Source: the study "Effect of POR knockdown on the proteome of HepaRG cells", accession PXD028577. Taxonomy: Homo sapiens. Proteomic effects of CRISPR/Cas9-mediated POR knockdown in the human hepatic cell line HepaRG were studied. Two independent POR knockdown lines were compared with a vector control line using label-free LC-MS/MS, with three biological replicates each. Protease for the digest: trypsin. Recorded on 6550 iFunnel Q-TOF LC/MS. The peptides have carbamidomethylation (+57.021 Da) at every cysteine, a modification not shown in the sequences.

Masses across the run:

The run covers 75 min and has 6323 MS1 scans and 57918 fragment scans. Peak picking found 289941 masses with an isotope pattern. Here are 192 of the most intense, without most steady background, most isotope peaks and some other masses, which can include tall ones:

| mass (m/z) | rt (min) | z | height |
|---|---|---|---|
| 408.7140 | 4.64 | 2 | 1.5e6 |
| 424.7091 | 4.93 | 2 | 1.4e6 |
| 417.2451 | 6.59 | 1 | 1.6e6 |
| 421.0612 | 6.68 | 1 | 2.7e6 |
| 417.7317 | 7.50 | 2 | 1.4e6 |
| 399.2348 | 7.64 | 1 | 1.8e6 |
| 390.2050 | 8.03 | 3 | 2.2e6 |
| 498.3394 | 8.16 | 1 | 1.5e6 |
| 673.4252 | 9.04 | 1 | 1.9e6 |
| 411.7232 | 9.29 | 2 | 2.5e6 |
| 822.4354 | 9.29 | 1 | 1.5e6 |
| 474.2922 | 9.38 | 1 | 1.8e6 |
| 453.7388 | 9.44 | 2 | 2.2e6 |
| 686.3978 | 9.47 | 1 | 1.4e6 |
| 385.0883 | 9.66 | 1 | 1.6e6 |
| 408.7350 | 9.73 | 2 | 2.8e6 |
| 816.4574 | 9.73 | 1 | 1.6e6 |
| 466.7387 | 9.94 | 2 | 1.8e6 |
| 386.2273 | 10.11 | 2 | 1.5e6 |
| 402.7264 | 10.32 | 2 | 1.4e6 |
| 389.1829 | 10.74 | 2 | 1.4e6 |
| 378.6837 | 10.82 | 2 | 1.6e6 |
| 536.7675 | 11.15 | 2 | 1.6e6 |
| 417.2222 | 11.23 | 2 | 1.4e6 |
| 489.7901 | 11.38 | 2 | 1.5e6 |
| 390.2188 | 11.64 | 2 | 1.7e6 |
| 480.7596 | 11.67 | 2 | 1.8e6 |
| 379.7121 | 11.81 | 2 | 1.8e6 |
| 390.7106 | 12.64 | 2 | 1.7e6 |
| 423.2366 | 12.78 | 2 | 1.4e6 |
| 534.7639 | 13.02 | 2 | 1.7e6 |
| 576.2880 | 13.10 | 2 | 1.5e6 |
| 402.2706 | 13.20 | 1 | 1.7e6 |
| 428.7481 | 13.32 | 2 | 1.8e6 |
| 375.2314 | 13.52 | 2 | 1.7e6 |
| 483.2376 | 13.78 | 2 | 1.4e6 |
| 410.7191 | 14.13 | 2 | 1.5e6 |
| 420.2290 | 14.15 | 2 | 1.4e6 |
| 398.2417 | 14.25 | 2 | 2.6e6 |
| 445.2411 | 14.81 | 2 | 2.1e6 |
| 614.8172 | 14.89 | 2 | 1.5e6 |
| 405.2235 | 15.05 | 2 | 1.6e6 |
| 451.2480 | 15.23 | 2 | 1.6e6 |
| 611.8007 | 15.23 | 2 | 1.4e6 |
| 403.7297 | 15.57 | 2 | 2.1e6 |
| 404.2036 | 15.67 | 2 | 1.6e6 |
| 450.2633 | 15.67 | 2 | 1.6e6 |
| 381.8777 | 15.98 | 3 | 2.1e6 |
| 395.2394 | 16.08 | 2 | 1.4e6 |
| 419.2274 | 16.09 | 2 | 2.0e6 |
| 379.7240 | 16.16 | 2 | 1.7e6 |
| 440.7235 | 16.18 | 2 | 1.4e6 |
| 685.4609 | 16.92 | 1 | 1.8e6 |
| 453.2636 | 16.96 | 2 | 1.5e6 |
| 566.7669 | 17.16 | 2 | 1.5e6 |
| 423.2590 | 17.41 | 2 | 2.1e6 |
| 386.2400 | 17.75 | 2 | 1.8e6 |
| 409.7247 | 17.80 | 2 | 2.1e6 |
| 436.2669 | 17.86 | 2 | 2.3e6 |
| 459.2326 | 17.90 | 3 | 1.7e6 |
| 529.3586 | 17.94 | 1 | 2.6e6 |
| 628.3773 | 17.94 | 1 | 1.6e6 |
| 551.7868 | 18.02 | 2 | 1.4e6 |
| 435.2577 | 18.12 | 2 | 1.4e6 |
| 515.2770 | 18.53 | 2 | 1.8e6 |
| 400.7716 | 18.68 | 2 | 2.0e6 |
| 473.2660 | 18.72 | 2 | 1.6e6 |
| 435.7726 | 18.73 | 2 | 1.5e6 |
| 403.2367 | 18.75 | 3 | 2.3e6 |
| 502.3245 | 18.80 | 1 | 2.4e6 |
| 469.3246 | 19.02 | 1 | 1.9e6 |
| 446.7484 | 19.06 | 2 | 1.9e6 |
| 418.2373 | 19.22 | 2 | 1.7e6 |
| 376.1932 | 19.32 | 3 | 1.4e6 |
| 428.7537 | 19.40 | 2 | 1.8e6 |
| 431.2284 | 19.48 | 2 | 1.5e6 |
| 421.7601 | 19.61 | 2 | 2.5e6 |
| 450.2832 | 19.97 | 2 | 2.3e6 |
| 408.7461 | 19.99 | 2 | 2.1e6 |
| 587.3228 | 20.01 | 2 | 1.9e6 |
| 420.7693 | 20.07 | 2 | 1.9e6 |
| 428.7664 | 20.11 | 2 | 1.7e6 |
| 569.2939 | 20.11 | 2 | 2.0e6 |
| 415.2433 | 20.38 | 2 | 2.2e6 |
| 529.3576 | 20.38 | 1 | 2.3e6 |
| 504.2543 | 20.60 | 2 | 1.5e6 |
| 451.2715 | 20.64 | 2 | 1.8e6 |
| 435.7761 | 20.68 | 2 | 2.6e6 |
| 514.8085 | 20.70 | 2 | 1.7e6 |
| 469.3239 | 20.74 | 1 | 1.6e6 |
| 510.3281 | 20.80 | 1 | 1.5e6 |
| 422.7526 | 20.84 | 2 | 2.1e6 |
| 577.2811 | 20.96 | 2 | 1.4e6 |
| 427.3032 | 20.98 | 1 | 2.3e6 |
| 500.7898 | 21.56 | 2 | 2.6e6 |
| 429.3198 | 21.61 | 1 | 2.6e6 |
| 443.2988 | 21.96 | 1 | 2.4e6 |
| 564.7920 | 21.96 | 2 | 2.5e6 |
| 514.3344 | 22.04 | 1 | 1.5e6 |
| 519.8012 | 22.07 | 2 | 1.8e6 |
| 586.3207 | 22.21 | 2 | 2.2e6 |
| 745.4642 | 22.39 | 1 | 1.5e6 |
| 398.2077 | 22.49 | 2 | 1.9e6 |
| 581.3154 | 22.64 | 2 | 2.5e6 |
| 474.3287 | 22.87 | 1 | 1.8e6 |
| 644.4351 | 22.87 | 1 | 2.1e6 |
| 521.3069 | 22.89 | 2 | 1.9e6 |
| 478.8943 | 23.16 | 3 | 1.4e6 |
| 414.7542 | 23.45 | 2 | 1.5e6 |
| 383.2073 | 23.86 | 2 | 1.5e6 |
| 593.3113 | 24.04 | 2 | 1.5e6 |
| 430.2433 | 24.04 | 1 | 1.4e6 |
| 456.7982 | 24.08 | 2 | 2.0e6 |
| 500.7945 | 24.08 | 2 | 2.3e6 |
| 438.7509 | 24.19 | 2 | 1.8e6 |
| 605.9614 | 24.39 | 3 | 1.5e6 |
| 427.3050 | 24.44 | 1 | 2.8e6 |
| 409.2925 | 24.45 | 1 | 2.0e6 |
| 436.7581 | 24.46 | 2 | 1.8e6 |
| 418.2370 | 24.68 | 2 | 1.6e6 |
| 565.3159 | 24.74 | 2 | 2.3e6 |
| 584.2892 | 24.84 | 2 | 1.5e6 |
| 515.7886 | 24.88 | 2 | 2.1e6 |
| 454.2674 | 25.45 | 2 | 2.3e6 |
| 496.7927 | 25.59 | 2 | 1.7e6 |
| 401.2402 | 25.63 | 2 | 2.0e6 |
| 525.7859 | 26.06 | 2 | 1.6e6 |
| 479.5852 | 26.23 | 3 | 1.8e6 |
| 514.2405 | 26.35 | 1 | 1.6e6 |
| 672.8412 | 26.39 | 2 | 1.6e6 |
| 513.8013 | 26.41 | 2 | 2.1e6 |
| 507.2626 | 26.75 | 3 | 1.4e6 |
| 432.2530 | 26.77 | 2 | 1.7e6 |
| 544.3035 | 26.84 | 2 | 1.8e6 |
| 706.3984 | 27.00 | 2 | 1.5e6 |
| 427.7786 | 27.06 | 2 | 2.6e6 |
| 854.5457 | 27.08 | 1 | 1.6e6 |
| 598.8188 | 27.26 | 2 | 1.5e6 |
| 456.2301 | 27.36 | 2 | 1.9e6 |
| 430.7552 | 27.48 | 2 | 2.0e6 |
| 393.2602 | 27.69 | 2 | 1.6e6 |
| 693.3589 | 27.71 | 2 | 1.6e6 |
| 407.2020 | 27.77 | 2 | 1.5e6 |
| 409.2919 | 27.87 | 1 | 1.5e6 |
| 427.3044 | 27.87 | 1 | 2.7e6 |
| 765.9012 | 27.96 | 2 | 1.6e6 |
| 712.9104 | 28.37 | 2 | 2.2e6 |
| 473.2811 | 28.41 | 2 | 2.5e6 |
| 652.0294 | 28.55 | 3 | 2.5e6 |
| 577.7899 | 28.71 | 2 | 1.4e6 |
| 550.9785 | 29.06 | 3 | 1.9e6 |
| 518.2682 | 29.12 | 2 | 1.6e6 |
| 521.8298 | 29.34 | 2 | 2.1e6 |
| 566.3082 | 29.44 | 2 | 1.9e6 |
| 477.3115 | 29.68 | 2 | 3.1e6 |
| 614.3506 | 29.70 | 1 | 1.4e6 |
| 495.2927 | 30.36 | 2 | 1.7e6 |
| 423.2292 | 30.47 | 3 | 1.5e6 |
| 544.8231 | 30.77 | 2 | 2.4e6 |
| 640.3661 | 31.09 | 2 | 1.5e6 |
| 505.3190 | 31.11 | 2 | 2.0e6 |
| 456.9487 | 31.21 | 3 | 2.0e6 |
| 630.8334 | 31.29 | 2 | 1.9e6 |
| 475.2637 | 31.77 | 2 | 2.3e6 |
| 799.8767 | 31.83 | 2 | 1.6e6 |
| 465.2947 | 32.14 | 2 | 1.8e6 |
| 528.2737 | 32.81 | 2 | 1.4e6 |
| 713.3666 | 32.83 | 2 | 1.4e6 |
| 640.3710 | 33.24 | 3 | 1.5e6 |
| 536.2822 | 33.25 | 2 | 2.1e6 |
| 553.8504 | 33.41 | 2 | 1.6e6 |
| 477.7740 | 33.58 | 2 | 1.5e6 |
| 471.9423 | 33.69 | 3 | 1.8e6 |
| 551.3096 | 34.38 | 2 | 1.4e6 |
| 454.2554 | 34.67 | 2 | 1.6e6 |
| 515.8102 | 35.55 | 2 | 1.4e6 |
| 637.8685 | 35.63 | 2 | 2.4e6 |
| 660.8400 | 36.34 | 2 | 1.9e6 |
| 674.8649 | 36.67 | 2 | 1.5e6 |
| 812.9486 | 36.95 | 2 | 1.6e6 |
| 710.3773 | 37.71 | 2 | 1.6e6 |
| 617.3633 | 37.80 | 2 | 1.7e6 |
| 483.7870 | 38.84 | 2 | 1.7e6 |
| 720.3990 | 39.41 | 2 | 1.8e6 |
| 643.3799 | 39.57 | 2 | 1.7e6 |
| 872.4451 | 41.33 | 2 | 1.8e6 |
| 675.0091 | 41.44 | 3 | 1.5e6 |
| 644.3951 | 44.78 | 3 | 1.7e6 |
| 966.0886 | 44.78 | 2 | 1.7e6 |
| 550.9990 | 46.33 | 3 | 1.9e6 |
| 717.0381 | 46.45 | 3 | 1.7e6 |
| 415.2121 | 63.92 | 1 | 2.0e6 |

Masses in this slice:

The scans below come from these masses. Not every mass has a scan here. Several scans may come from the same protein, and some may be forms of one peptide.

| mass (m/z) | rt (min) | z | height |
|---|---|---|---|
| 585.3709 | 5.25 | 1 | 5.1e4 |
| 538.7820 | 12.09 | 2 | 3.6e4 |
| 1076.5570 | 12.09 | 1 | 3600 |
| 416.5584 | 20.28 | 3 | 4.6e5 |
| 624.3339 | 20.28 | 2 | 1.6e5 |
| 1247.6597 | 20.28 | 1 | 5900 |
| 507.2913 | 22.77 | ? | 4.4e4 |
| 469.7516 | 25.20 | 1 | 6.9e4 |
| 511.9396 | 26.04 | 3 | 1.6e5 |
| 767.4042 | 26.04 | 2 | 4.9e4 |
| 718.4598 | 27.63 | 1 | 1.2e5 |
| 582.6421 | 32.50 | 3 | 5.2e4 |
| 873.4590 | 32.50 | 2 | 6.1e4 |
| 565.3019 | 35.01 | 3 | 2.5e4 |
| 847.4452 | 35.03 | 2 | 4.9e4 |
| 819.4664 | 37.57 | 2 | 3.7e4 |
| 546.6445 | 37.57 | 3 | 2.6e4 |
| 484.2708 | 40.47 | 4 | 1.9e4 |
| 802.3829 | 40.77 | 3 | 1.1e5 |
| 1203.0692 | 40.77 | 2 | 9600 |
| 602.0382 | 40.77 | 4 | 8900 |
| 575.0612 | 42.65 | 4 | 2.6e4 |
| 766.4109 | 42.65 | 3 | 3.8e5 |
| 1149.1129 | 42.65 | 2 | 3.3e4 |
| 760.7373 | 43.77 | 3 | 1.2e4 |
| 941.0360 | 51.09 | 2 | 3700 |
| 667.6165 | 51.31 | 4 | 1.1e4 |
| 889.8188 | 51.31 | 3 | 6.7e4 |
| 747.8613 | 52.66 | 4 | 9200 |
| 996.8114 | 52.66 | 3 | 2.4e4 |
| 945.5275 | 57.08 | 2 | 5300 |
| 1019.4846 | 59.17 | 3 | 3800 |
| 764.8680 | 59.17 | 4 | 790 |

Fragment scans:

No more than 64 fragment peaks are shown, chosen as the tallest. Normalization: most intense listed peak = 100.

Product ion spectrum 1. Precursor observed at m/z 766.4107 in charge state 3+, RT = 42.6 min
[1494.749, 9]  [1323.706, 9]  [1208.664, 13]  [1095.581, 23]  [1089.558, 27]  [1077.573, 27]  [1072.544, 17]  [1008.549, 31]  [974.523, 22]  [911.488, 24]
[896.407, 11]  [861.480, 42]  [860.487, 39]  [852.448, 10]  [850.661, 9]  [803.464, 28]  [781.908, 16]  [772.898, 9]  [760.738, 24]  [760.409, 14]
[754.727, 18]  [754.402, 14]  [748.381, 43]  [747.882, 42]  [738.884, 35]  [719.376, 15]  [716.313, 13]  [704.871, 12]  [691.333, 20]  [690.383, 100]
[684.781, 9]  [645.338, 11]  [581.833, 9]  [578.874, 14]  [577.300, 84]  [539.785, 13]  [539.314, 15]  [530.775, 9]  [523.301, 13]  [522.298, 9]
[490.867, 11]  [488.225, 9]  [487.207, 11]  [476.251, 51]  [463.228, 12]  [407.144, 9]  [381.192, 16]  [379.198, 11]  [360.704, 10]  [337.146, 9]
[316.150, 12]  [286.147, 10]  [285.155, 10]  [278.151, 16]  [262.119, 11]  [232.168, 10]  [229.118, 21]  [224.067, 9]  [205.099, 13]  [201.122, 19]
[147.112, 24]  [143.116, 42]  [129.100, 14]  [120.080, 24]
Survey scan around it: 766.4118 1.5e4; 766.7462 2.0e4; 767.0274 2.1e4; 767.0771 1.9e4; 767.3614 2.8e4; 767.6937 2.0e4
Candidates: {"GITLHPELFSIDNGLLTPTMK": "99%"}
Protein: Long-chain-fatty-acid--CoA ligase 1 (ACSL1, P33121)
Peak labels: 120.08 is Imm-F, 129.10 is y1-18, 143.12 is a2, 147.11 is y1, 201.12 is int SI, 229.12 is int ID, 278.15 is y2, 285.16 is int NGL, 316.15 is int SID, 379.20 is y3, 476.25 is y4, 522.30 is b5, 577.30 is y5, 645.34 is y12(2+), 690.38 is y6, 719.38 is b13(2+), 738.88 is b14-18(2+), 747.88 is b14(2+), 748.38 is b14(2+) M+1, 760.41 is parent-18(3+), 760.74 is parent-17(3+), 803.46 is y7, 852.45 is b16-17(2+), 860.49 is y8, 861.48 is b8, 911.49 is b17(2+), 974.52 is y9, 1008.55 is b9, 1072.54 is y10-17, 1077.57 is b10-18, 1089.56 is y10, 1095.58 is b10, 1208.66 is b11, 1323.71 is b12, 1494.75 is b14

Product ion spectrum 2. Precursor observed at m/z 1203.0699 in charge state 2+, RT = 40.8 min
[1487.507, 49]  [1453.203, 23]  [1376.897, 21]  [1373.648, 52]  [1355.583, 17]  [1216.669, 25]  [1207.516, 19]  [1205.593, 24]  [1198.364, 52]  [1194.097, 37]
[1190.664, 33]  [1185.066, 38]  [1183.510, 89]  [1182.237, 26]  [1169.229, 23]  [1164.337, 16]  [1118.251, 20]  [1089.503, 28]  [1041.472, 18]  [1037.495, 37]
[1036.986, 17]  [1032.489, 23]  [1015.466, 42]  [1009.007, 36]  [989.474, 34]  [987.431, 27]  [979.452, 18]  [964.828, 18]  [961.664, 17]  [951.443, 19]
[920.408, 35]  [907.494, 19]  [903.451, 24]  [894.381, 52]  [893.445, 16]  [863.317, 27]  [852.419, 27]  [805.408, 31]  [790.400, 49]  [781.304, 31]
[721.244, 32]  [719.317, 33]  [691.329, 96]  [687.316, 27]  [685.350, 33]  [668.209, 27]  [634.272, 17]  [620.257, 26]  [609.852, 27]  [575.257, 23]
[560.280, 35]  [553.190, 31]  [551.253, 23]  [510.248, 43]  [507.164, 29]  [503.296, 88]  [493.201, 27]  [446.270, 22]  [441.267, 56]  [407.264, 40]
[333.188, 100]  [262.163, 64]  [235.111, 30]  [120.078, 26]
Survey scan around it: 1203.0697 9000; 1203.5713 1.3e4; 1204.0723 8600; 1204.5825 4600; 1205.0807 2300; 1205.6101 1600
Candidates: {"IDFEDVIAEPEGTHSFDGIWK": "99%"}
Protein: Caveolin-1 (CAV1, Q03135)
Peak labels: 120.08 is Imm-F, 333.19 is y2, 446.27 is y3, 503.30 is y4, 620.26 is b5, 687.32 is y12(2+), 691.33 is a6, 719.32 is b6, 852.42 is y7, 893.45 is y16(2+), 903.45 is b8, 989.47 is y8, 1015.47 is y18(2+), 1032.49 is b9, 1036.99 is b19(2+), 1037.50 is b19(2+) M+1, 1373.65 is y12

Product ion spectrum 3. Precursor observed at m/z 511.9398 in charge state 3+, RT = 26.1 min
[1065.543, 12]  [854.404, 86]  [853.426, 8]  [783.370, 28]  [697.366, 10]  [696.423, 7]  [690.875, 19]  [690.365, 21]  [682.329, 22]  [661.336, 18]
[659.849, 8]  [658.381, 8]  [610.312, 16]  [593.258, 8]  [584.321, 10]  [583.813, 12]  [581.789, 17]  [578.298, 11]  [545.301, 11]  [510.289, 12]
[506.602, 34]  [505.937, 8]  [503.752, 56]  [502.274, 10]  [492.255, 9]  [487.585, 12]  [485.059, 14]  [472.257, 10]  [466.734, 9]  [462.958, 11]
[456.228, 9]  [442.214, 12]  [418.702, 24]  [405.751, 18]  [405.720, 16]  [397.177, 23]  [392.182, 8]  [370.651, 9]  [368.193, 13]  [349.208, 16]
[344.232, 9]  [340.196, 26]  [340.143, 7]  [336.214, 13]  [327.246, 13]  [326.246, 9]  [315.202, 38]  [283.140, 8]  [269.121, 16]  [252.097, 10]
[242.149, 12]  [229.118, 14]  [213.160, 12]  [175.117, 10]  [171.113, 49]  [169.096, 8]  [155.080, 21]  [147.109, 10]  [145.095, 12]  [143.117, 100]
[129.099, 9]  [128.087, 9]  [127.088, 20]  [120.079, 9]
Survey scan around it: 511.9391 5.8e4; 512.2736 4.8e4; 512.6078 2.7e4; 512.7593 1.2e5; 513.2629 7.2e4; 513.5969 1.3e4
Candidates: {"GPNVFQGYLKDPAK": "90%"}
Protein: Long-chain-fatty-acid--CoA ligase 1 (ACSL1, P33121)
Peak labels: 120.08 is Imm-F, 127.09 is a2, 155.08 is b2, 252.10 is b3-17, 269.12 is b3, 315.20 is y3, 336.21 is y6(2+), 340.20 is a4, 368.19 is b4, 505.94 is parent-18(3+), 510.29 is y9(2+), 583.81 is y10(2+), 610.31 is b11(2+), 682.33 is b7-18, 690.37 is y12(2+)

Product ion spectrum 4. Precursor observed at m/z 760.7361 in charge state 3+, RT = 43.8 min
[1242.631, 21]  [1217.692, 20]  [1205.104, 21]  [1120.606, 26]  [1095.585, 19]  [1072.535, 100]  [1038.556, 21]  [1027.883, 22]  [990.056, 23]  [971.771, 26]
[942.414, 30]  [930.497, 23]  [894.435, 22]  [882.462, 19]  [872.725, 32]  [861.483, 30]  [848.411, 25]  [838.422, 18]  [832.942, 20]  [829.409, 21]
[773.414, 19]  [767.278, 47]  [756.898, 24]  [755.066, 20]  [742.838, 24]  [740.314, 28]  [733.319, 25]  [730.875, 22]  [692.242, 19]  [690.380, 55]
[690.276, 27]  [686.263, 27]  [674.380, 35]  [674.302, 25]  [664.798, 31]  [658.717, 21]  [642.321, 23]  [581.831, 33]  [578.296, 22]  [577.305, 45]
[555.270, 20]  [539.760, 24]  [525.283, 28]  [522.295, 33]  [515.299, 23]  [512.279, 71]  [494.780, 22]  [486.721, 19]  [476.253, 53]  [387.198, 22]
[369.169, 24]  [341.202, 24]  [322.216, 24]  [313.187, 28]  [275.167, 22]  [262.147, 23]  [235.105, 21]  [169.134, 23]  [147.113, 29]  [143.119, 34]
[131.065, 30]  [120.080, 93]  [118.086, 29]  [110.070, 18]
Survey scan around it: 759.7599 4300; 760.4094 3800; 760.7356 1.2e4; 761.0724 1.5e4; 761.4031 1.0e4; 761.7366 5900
Candidates: {"GITLHPELFSIDN[Ammonia-loss]GLLTPTMK": "35%"}
Protein: Long-chain-fatty-acid--CoA ligase 1 (ACSL1, P33121), if the peptide is right
Peak labels: 110.07 is Imm-H, 120.08 is Imm-F, 131.07 is y2-17(2+), 143.12 is a2, 147.11 is y1, 476.25 is y4, 577.31 is y5, 690.38 is y6, 755.07 is parent-17(3+), 861.48 is b8, 1072.54 is y10, 1095.59 is b10

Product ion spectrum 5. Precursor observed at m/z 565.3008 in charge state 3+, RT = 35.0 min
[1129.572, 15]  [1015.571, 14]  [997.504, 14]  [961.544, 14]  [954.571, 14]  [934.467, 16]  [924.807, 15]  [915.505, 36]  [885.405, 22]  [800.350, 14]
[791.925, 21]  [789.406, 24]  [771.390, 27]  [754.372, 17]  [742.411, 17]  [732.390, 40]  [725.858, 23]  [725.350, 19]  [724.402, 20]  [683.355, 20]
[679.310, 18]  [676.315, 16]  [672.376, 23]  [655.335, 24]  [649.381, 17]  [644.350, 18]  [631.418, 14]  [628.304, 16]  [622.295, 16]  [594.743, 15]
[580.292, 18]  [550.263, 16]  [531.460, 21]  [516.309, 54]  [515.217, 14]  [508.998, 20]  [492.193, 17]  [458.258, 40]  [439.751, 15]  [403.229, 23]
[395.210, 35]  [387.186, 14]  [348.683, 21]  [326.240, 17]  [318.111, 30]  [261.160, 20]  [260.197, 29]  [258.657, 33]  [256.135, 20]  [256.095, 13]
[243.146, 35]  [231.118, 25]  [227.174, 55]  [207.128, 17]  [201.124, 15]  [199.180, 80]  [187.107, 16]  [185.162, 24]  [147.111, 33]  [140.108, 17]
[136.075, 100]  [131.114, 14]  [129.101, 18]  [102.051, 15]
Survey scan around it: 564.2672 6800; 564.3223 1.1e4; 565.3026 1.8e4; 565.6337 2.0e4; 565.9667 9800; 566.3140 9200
Candidates: {"IIVVMDAYGSELVER": "99%"}
Protein: Long-chain-fatty-acid--CoA ligase 1 (ACSL1, P33121)
Peak labels: 136.08 is Imm-Y, 199.18 is a2, 227.17 is b2, 258.66 is y4(2+), 318.11 is int MDA, 326.24 is b3, 387.19 is int GSEL, 395.21 is y7(2+), 403.23 is y3, 516.31 is y4, 676.32 is y12-17(2+), 724.40 is b7-18, 725.35 is y13-18(2+), 725.86 is y13-17(2+), 732.39 is y6, 742.41 is b7, 771.39 is y7-18, 789.41 is y7, 934.47 is y8-18

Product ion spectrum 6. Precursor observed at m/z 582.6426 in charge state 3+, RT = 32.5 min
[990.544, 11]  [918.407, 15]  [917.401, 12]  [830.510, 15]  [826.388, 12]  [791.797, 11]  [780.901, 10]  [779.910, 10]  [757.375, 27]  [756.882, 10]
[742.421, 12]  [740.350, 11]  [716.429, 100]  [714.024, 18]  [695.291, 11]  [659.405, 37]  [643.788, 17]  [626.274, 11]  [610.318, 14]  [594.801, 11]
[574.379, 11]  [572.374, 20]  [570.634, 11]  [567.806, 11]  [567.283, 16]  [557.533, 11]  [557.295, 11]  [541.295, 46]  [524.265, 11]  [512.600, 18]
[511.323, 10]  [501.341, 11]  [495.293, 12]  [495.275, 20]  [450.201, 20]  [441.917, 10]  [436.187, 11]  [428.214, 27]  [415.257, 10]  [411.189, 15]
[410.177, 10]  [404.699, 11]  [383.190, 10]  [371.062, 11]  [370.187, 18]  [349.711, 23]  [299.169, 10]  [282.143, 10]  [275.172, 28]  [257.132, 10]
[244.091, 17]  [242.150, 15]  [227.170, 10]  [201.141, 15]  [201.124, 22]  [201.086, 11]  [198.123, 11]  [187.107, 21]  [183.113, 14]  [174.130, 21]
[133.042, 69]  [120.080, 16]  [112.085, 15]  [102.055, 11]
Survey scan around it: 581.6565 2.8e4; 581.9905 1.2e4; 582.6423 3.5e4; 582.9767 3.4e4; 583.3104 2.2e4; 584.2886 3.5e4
Candidates: {"QVAELSECIGSALIQK": "99%"}
Protein: Long-chain-fatty-acid--CoA ligase 1 (ACSL1, P33121)
Peak labels: 102.06 is Imm-E, 133.04 is Imm-C(cam), 183.11 is int LS-18, 201.09 is int AE, 201.12 is int LS, 242.15 is int IQ, 275.17 is y2, 282.14 is b3-17, 299.17 is b3, 349.71 is y7-18(2+), 411.19 is b4-17, 415.26 is y8(2+), 428.21 is b4, 495.28 is y9(2+), 501.34 is y4, 524.27 is b5-17, 541.30 is b5, 572.37 is y5, 594.80 is y11-17(2+), 610.32 is b6-18, 659.41 is y6, 716.43 is y7, 740.35 is b7-17, 757.38 is b7, 917.40 is b8

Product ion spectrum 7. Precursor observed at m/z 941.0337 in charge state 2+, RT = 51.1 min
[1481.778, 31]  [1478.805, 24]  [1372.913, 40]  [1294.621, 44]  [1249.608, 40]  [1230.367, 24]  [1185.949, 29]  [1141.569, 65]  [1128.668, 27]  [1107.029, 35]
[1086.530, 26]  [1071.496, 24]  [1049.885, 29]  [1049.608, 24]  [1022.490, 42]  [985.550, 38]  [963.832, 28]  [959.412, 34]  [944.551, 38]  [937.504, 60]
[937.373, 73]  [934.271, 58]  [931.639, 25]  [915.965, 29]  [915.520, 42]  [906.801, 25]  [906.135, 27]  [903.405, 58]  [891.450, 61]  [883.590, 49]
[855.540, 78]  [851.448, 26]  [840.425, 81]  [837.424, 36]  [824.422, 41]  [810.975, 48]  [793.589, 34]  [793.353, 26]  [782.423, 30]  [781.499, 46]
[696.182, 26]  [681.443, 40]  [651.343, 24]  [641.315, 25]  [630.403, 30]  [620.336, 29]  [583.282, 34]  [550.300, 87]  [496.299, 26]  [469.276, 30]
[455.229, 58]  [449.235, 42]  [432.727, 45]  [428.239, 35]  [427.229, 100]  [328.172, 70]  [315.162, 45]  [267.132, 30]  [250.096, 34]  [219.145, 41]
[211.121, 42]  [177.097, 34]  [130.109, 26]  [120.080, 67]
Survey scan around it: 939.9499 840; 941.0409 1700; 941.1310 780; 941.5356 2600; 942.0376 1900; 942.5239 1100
Candidates: {"[Gln->pyro-Glu]-QPFVQGLALYTPVVLPR": "90%"}
Protein: Angiotensinogen (AGT, P01019)
Peak labels: 120.08 is Imm-F, 427.23 is a4, 455.23 is b4, 583.28 is b5, 824.42 is b8, 937.50 is b9, 944.55 is y8, 1128.67 is y10, 1478.81 is b14-18

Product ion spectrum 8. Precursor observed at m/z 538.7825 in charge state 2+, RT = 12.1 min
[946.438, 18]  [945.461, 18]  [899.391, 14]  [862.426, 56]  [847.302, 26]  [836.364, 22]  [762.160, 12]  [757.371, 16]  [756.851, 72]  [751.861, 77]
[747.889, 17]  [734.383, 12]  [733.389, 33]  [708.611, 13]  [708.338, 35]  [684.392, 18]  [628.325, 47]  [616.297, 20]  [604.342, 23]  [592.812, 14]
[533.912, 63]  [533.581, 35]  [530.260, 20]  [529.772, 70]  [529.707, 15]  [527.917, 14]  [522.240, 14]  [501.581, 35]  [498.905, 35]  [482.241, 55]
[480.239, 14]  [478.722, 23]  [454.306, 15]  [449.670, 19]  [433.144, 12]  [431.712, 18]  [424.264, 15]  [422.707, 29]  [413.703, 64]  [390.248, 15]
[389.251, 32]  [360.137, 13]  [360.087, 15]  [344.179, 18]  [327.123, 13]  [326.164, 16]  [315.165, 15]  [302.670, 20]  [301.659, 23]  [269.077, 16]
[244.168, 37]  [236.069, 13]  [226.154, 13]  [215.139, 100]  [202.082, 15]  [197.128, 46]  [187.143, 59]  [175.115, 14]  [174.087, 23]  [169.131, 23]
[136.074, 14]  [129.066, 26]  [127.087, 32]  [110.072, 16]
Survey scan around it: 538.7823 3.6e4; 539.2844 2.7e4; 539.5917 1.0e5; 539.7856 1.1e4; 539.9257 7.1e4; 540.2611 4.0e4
Candidates: {"LTEENTTLR": "99%"}
Protein: Isoform 3 of Retrotransposon-derived protein PEG10 (PEG10, Q86TG7-3) (or a close relative)
Peak labels: 187.14 is a2, 197.13 is b2-18, 215.14 is b2, 302.67 is y5(2+), 344.18 is b3, 360.14 is int TEE, 389.25 is y3, 422.71 is y7-18(2+), 431.71 is y7(2+), 482.24 is y8(2+), 529.77 is parent-18(2+), 604.34 is y5, 733.39 is y6, 862.43 is y7, 945.46 is y8-18, 946.44 is y8-17

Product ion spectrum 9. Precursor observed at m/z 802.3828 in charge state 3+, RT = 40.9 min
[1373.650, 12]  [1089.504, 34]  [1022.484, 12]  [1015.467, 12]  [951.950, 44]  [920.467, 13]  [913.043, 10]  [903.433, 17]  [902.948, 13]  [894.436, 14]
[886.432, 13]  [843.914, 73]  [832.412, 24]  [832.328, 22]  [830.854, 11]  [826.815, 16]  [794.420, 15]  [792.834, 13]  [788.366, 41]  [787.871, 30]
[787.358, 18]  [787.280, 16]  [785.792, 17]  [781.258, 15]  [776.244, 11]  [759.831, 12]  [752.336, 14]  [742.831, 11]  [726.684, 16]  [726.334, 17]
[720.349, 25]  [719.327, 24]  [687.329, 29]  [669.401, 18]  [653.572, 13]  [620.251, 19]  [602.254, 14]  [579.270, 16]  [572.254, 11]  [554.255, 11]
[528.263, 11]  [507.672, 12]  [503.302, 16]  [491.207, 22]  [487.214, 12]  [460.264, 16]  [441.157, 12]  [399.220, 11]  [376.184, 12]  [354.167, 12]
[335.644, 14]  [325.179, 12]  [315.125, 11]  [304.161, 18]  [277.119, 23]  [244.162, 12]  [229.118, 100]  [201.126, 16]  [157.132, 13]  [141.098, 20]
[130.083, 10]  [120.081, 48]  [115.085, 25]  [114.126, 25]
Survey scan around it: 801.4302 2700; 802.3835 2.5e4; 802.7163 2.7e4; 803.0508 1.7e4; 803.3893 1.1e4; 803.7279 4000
The same neutral mass as scan 2, at another charge and at about the same time. The peaks in common include scan 2's b5, b6, b8, y4, y12, y12(2+) and y18(2+).
Candidates: {"IDFEDVIAEPEGTHSFDGIWK": "90%"}
Protein: Caveolin-1 (CAV1, Q03135)
Peak labels: 120.08 is Imm-F, 201.13 is a2, 229.12 is b2, 376.18 is b3, 399.22 is int DVIA, 487.21 is b4-18, 503.30 is y4, 602.25 is b5-18, 620.25 is b5, 687.33 is y12(2+), 719.33 is b6, 742.83 is y13-18(2+), 787.36 is y14(2+), 832.41 is b7, 843.91 is y15(2+), 903.43 is b8, 1015.47 is y18(2+), 1373.65 is y12

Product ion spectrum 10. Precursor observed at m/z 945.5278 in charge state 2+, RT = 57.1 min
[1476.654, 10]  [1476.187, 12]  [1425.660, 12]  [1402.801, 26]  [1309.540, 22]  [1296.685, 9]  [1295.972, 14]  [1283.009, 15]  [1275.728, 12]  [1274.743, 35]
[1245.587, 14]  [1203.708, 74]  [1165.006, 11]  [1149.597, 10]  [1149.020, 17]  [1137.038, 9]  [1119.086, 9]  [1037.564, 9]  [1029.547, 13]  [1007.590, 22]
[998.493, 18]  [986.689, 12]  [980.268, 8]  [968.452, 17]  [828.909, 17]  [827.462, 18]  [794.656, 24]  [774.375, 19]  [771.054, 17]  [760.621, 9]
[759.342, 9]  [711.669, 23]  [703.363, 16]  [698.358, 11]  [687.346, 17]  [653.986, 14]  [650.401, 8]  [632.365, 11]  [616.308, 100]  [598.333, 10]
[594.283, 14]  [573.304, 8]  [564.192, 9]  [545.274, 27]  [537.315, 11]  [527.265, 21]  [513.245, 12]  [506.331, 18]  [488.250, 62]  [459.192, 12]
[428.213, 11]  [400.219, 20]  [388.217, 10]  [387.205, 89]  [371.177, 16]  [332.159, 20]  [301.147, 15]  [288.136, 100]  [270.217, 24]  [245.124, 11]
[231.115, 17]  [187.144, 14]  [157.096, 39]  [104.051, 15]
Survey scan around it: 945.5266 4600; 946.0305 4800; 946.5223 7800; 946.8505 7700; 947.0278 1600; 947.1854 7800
Candidates: {"[Carbamyl]-LMVTGAAPVSATVLTFLR": "40%"}
Protein: Long-chain-fatty-acid--CoA ligase 1 (ACSL1, P33121), if the peptide is right
Peak labels: 104.05 is Imm-M, 157.10 is b1, 231.12 is int MV, 288.14 is b2, 387.21 is b3, 488.25 is b4, 527.27 is b5-18, 545.27 is b5, 616.31 is b6, 632.37 is y5-17, 687.35 is b7, 1007.59 is y9, 1203.71 is y11, 1274.74 is y12, 1402.80 is y14

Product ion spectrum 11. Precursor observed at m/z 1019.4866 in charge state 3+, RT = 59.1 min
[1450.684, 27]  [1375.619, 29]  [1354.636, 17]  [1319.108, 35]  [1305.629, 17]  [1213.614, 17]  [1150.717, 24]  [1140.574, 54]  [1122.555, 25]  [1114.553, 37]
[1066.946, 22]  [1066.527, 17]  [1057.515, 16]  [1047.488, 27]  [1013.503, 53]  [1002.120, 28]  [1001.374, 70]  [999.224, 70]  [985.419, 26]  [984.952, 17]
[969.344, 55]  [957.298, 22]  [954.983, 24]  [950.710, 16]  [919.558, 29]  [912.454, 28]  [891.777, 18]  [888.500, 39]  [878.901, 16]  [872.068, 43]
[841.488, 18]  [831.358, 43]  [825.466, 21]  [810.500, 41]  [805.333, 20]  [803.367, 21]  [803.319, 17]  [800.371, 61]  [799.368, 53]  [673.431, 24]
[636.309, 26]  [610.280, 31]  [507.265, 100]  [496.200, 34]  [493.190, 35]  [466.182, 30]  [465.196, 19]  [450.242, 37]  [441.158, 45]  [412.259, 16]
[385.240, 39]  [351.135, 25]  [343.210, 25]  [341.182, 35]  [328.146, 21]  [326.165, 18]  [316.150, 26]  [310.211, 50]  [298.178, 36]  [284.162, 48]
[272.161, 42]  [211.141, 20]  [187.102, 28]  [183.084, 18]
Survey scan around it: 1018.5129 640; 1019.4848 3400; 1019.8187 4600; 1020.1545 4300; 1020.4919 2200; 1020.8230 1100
Candidates: {"SALLDSDEPLVYFYDDVTTLYEGFQR": "99%"}
Protein: Long-chain-fatty-acid--CoA ligase 1 (ACSL1, P33121)
Peak labels: 272.16 is b3, 310.21 is int PLV, 316.15 is int LDS, 385.24 is b4, 450.24 is y3, 493.19 is int YDDV, 507.27 is y4, 636.31 is y5, 799.37 is y6, 831.36 is b8, 912.45 is y7, 1013.50 is y8, 1114.55 is y9, 1122.56 is b11-18, 1140.57 is b11, 1213.61 is y10, 1450.68 is b13

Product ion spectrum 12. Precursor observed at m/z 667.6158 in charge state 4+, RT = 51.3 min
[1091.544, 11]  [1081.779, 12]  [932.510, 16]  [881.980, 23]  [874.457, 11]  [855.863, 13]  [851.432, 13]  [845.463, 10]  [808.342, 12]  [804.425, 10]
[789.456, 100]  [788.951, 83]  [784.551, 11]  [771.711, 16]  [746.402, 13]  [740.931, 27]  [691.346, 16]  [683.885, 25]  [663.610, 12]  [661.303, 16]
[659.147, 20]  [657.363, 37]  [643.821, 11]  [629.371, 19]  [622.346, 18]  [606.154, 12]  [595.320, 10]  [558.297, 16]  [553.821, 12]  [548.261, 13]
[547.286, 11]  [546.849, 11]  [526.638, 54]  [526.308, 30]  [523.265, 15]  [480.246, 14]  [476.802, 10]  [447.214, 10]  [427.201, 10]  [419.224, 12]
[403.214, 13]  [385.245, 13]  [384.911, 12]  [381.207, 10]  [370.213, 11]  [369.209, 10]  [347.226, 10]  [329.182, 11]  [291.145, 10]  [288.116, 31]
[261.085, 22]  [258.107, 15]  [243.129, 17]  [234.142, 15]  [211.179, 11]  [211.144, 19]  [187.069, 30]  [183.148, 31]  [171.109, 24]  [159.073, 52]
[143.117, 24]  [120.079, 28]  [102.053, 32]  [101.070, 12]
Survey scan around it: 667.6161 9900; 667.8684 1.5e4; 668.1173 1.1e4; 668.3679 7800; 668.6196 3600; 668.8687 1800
Candidates: {"VALEMLFTGEPISAQEALLHGLLSK": "90%"}
Protein: Enoyl-CoA hydratase domain-containing protein 3, mitochondrial (ECHDC3, Q96DC8)
Peak labels: 101.07 is Imm-Q, 102.05 is Imm-E, 120.08 is Imm-F, 143.12 is a2, 171.11 is b2, 234.14 is y2, 288.12 is int TGE, 347.23 is y3, 369.21 is int PISA, 419.22 is int LFTG, 526.31 is y15(3+), 526.64 is y15(3+) M+1, 657.36 is b6, 683.89 is y13(2+), 788.95 is y15(2+), 789.46 is y15(2+) M+1, 804.43 is b7, 881.98 is y17(2+), 932.51 is y18(2+), 1091.54 is b10

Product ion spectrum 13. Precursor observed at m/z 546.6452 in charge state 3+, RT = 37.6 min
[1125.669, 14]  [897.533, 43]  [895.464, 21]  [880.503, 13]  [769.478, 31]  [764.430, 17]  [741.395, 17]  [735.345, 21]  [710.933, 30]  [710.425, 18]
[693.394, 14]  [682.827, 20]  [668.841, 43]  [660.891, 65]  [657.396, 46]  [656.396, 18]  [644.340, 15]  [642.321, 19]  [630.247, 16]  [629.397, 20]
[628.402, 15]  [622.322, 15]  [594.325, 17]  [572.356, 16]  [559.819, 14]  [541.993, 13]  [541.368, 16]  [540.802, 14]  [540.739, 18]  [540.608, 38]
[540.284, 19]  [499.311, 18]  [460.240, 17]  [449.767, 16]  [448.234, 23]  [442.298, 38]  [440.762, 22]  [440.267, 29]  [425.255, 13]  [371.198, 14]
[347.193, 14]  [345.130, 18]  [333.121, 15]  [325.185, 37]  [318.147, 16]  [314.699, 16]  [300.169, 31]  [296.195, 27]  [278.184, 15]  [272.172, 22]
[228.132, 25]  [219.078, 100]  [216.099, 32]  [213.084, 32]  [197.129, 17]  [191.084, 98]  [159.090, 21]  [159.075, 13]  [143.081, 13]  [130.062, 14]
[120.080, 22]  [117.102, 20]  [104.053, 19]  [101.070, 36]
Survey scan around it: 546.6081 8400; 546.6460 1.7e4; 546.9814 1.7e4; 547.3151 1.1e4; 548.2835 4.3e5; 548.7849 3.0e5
Candidates: {"SMVPVQVQLDVPVVK": "99%"}
Protein: Regulator of chromosome condensation (RCC1, P18754)
Peak labels: 101.07 is Imm-Q, 104.05 is Imm-M, 191.08 is a2, 219.08 is b2, 296.20 is int VPV, 318.15 is b3, 325.19 is int PVQ, 440.27 is y8-18(2+), 440.76 is y8-17(2+), 442.30 is y4, 541.37 is y5, 642.32 is b6, 656.40 is y6, 660.89 is y12(2+), 710.43 is y13(2+), 741.40 is b7, 769.48 is y7, 880.50 is y8-17, 897.53 is y8

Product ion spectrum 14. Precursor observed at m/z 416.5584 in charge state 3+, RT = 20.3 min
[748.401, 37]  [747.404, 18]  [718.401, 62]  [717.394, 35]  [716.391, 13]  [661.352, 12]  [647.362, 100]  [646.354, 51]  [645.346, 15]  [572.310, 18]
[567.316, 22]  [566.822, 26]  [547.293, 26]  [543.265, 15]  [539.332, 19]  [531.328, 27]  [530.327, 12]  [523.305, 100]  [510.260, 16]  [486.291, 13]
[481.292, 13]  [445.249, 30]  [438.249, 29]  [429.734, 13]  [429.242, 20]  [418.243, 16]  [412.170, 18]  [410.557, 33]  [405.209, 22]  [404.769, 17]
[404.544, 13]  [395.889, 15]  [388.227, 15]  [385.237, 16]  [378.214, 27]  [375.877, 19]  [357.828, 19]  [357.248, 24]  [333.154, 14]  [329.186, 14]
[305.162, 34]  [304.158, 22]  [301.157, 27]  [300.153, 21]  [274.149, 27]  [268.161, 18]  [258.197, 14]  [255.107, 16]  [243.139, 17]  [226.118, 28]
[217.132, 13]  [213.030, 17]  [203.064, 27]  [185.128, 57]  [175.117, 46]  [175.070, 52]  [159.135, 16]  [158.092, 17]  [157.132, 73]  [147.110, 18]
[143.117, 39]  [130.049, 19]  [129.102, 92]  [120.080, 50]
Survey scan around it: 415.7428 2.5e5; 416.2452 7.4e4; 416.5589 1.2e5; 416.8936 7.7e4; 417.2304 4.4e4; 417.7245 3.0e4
Candidates: {"DSGLKPFEQVK": "99%"}
Protein: Long-chain-fatty-acid--CoA ligase 1 (ACSL1, P33121)
Peak labels: 120.08 is Imm-F, 129.10 is y1-18, 147.11 is y1, 175.07 is a2, 203.06 is b2, 243.14 is y4-18(2+), 378.21 is y10(3+), 410.56 is parent-18(3+), 429.24 is y7-18(2+), 429.73 is y7-17(2+), 438.25 is y7(2+), 523.31 is y9(2+), 566.82 is y10(2+), 747.40 is y6

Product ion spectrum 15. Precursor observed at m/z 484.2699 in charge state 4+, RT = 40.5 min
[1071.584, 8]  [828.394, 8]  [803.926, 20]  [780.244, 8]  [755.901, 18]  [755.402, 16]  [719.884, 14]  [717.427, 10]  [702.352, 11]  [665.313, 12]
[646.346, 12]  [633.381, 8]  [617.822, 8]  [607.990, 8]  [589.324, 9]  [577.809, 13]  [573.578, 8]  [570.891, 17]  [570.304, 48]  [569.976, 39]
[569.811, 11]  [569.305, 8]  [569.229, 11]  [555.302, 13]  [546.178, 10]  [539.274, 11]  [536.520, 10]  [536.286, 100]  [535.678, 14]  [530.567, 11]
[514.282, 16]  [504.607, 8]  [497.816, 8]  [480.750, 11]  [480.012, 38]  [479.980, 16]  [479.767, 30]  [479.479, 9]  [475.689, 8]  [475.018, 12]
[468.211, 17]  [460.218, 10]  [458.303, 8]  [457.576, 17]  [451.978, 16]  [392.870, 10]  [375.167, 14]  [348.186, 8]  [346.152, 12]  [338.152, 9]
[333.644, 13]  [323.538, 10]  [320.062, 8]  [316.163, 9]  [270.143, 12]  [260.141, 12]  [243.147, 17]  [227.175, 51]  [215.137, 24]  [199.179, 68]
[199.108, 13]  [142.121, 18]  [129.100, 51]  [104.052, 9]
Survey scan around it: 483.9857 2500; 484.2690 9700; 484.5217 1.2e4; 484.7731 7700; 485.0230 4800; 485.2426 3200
Candidates: {"LLTPAFHFDILKPYMK": "90%"}
Protein: Ultra-long-chain fatty acid omega-hydroxylase (CYP4F22, Q6NT55)
Peak labels: 104.05 is Imm-M, 129.10 is y1-18, 199.18 is a2, 227.18 is b2, 260.14 is y2-18, 270.14 is int TPA, 316.16 is int PAF, 479.77 is parent-18(4+), 480.01 is parent-17(4+), 536.29 is y13(3+), 569.31 is b10-18(2+), 569.81 is b10-18(2+) M+1, 569.98 is y14(3+), 577.81 is y9(2+), 646.35 is y10(2+), 719.88 is y11(2+), 755.40 is y12(2+), 755.90 is y12(2+) M+1, 803.93 is y13(2+)

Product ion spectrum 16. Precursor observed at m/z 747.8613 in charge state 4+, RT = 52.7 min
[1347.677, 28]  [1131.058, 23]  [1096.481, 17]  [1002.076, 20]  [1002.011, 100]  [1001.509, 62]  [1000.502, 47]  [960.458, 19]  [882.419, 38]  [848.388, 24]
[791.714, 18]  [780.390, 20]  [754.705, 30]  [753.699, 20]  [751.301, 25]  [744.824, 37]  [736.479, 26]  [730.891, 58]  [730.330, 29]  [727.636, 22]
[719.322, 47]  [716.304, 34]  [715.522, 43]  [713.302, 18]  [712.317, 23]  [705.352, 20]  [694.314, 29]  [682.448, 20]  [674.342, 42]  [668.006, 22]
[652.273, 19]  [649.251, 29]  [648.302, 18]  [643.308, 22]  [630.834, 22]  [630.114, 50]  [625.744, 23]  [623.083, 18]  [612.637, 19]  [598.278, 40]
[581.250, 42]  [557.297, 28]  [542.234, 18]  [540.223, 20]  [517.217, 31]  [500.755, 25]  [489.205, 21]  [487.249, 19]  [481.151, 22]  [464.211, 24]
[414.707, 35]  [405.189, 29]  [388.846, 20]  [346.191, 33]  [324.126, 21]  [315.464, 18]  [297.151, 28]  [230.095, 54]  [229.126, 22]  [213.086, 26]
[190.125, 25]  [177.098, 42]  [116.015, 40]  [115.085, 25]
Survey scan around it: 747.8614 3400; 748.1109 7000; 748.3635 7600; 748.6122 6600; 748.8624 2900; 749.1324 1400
Candidates: {"ATENTVNPCPDDTLISFLPLAHMFER": "90%"}
Protein: Long-chain-fatty-acid--CoA ligase 1 (ACSL1, P33121)
Peak labels: 500.76 is y8(2+), 517.22 is b5, 557.30 is y9(2+), 598.28 is b6-18, 630.83 is y10(2+), 668.01 is y17(3+), 674.34 is y11(2+), 712.32 is b7-18, 713.30 is b7-17, 719.32 is y5, 730.33 is b7, 730.89 is y12(2+), 753.70 is y19(3+), 791.71 is y20(3+), 1000.50 is y8, 1001.51 is y17(2+), 1002.01 is y17(2+) M+1, 1347.68 is y11

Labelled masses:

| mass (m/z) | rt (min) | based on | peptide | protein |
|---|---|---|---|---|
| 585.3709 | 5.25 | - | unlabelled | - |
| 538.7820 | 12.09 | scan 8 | LTEENTTLR | PEG10 (or a close relative) |
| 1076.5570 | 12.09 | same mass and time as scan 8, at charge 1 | LTEENTTLR | PEG10 (or a close relative) |
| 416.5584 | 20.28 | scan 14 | DSGLKPFEQVK | ACSL1 |
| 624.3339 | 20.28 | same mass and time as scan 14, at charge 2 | DSGLKPFEQVK | ACSL1 |
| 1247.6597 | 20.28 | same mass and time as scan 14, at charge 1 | DSGLKPFEQVK | ACSL1 |
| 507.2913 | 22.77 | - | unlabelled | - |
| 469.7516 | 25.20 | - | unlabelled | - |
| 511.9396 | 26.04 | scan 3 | GPNVFQGYLKDPAK | ACSL1 |
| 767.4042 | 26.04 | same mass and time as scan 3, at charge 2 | GPNVFQGYLKDPAK | ACSL1 |
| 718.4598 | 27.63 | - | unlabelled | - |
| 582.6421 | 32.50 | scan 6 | QVAELSECIGSALIQK | ACSL1 |
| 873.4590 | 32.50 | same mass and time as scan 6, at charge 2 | QVAELSECIGSALIQK | ACSL1 |
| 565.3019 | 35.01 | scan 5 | IIVVMDAYGSELVER | ACSL1 |
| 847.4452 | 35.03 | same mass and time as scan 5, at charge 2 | IIVVMDAYGSELVER | ACSL1 |
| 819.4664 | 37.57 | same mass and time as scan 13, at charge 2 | SMVPVQVQLDVPVVK | RCC1 |
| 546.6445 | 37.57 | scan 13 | SMVPVQVQLDVPVVK | RCC1 |
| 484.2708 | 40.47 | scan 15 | LLTPAFHFDILKPYMK | CYP4F22 |
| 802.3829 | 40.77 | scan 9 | IDFEDVIAEPEGTHSFDGIWK | CAV1 |
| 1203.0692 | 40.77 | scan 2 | IDFEDVIAEPEGTHSFDGIWK | CAV1 |
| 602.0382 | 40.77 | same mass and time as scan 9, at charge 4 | IDFEDVIAEPEGTHSFDGIWK | CAV1 |
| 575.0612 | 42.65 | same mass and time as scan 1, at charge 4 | GITLHPELFSIDNGLLTPTMK | ACSL1 |
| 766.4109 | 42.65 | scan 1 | GITLHPELFSIDNGLLTPTMK | ACSL1 |
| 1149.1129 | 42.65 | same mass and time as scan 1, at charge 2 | GITLHPELFSIDNGLLTPTMK | ACSL1 |
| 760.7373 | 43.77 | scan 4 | GITLHPELFSIDN[Ammonia-loss]GLLTPTMK (only a guess) | ACSL1, if the peptide is right |
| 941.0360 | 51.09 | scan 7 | [Gln->pyro-Glu]-QPFVQGLALYTPVVLPR | AGT |
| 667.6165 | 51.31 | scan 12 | VALEMLFTGEPISAQEALLHGLLSK | ECHDC3 |
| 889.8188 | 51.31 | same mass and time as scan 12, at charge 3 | VALEMLFTGEPISAQEALLHGLLSK | ECHDC3 |
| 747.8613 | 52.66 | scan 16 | ATENTVNPCPDDTLISFLPLAHMFER | ACSL1 |
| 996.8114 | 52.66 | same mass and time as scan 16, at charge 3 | ATENTVNPCPDDTLISFLPLAHMFER | ACSL1 |
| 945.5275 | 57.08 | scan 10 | [Carbamyl]-LMVTGAAPVSATVLTFLR (only a guess) | ACSL1, if the peptide is right |
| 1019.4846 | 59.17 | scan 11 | SALLDSDEPLVYFYDDVTTLYEGFQR | ACSL1 |
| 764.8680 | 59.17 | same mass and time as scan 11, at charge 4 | SALLDSDEPLVYFYDDVTTLYEGFQR | ACSL1 |

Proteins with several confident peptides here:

- Scans 1, 3, 5, 6, 11, 14 and 16: 7 peptides of Long-chain-fatty-acid--CoA ligase 1 (ACSL1, P33121). These scans cover residues 73-98, 125-140, 223-237, 303-328, 512-525 and 644-675 of its 698 residues. Scans 4 and 10 may belong here too.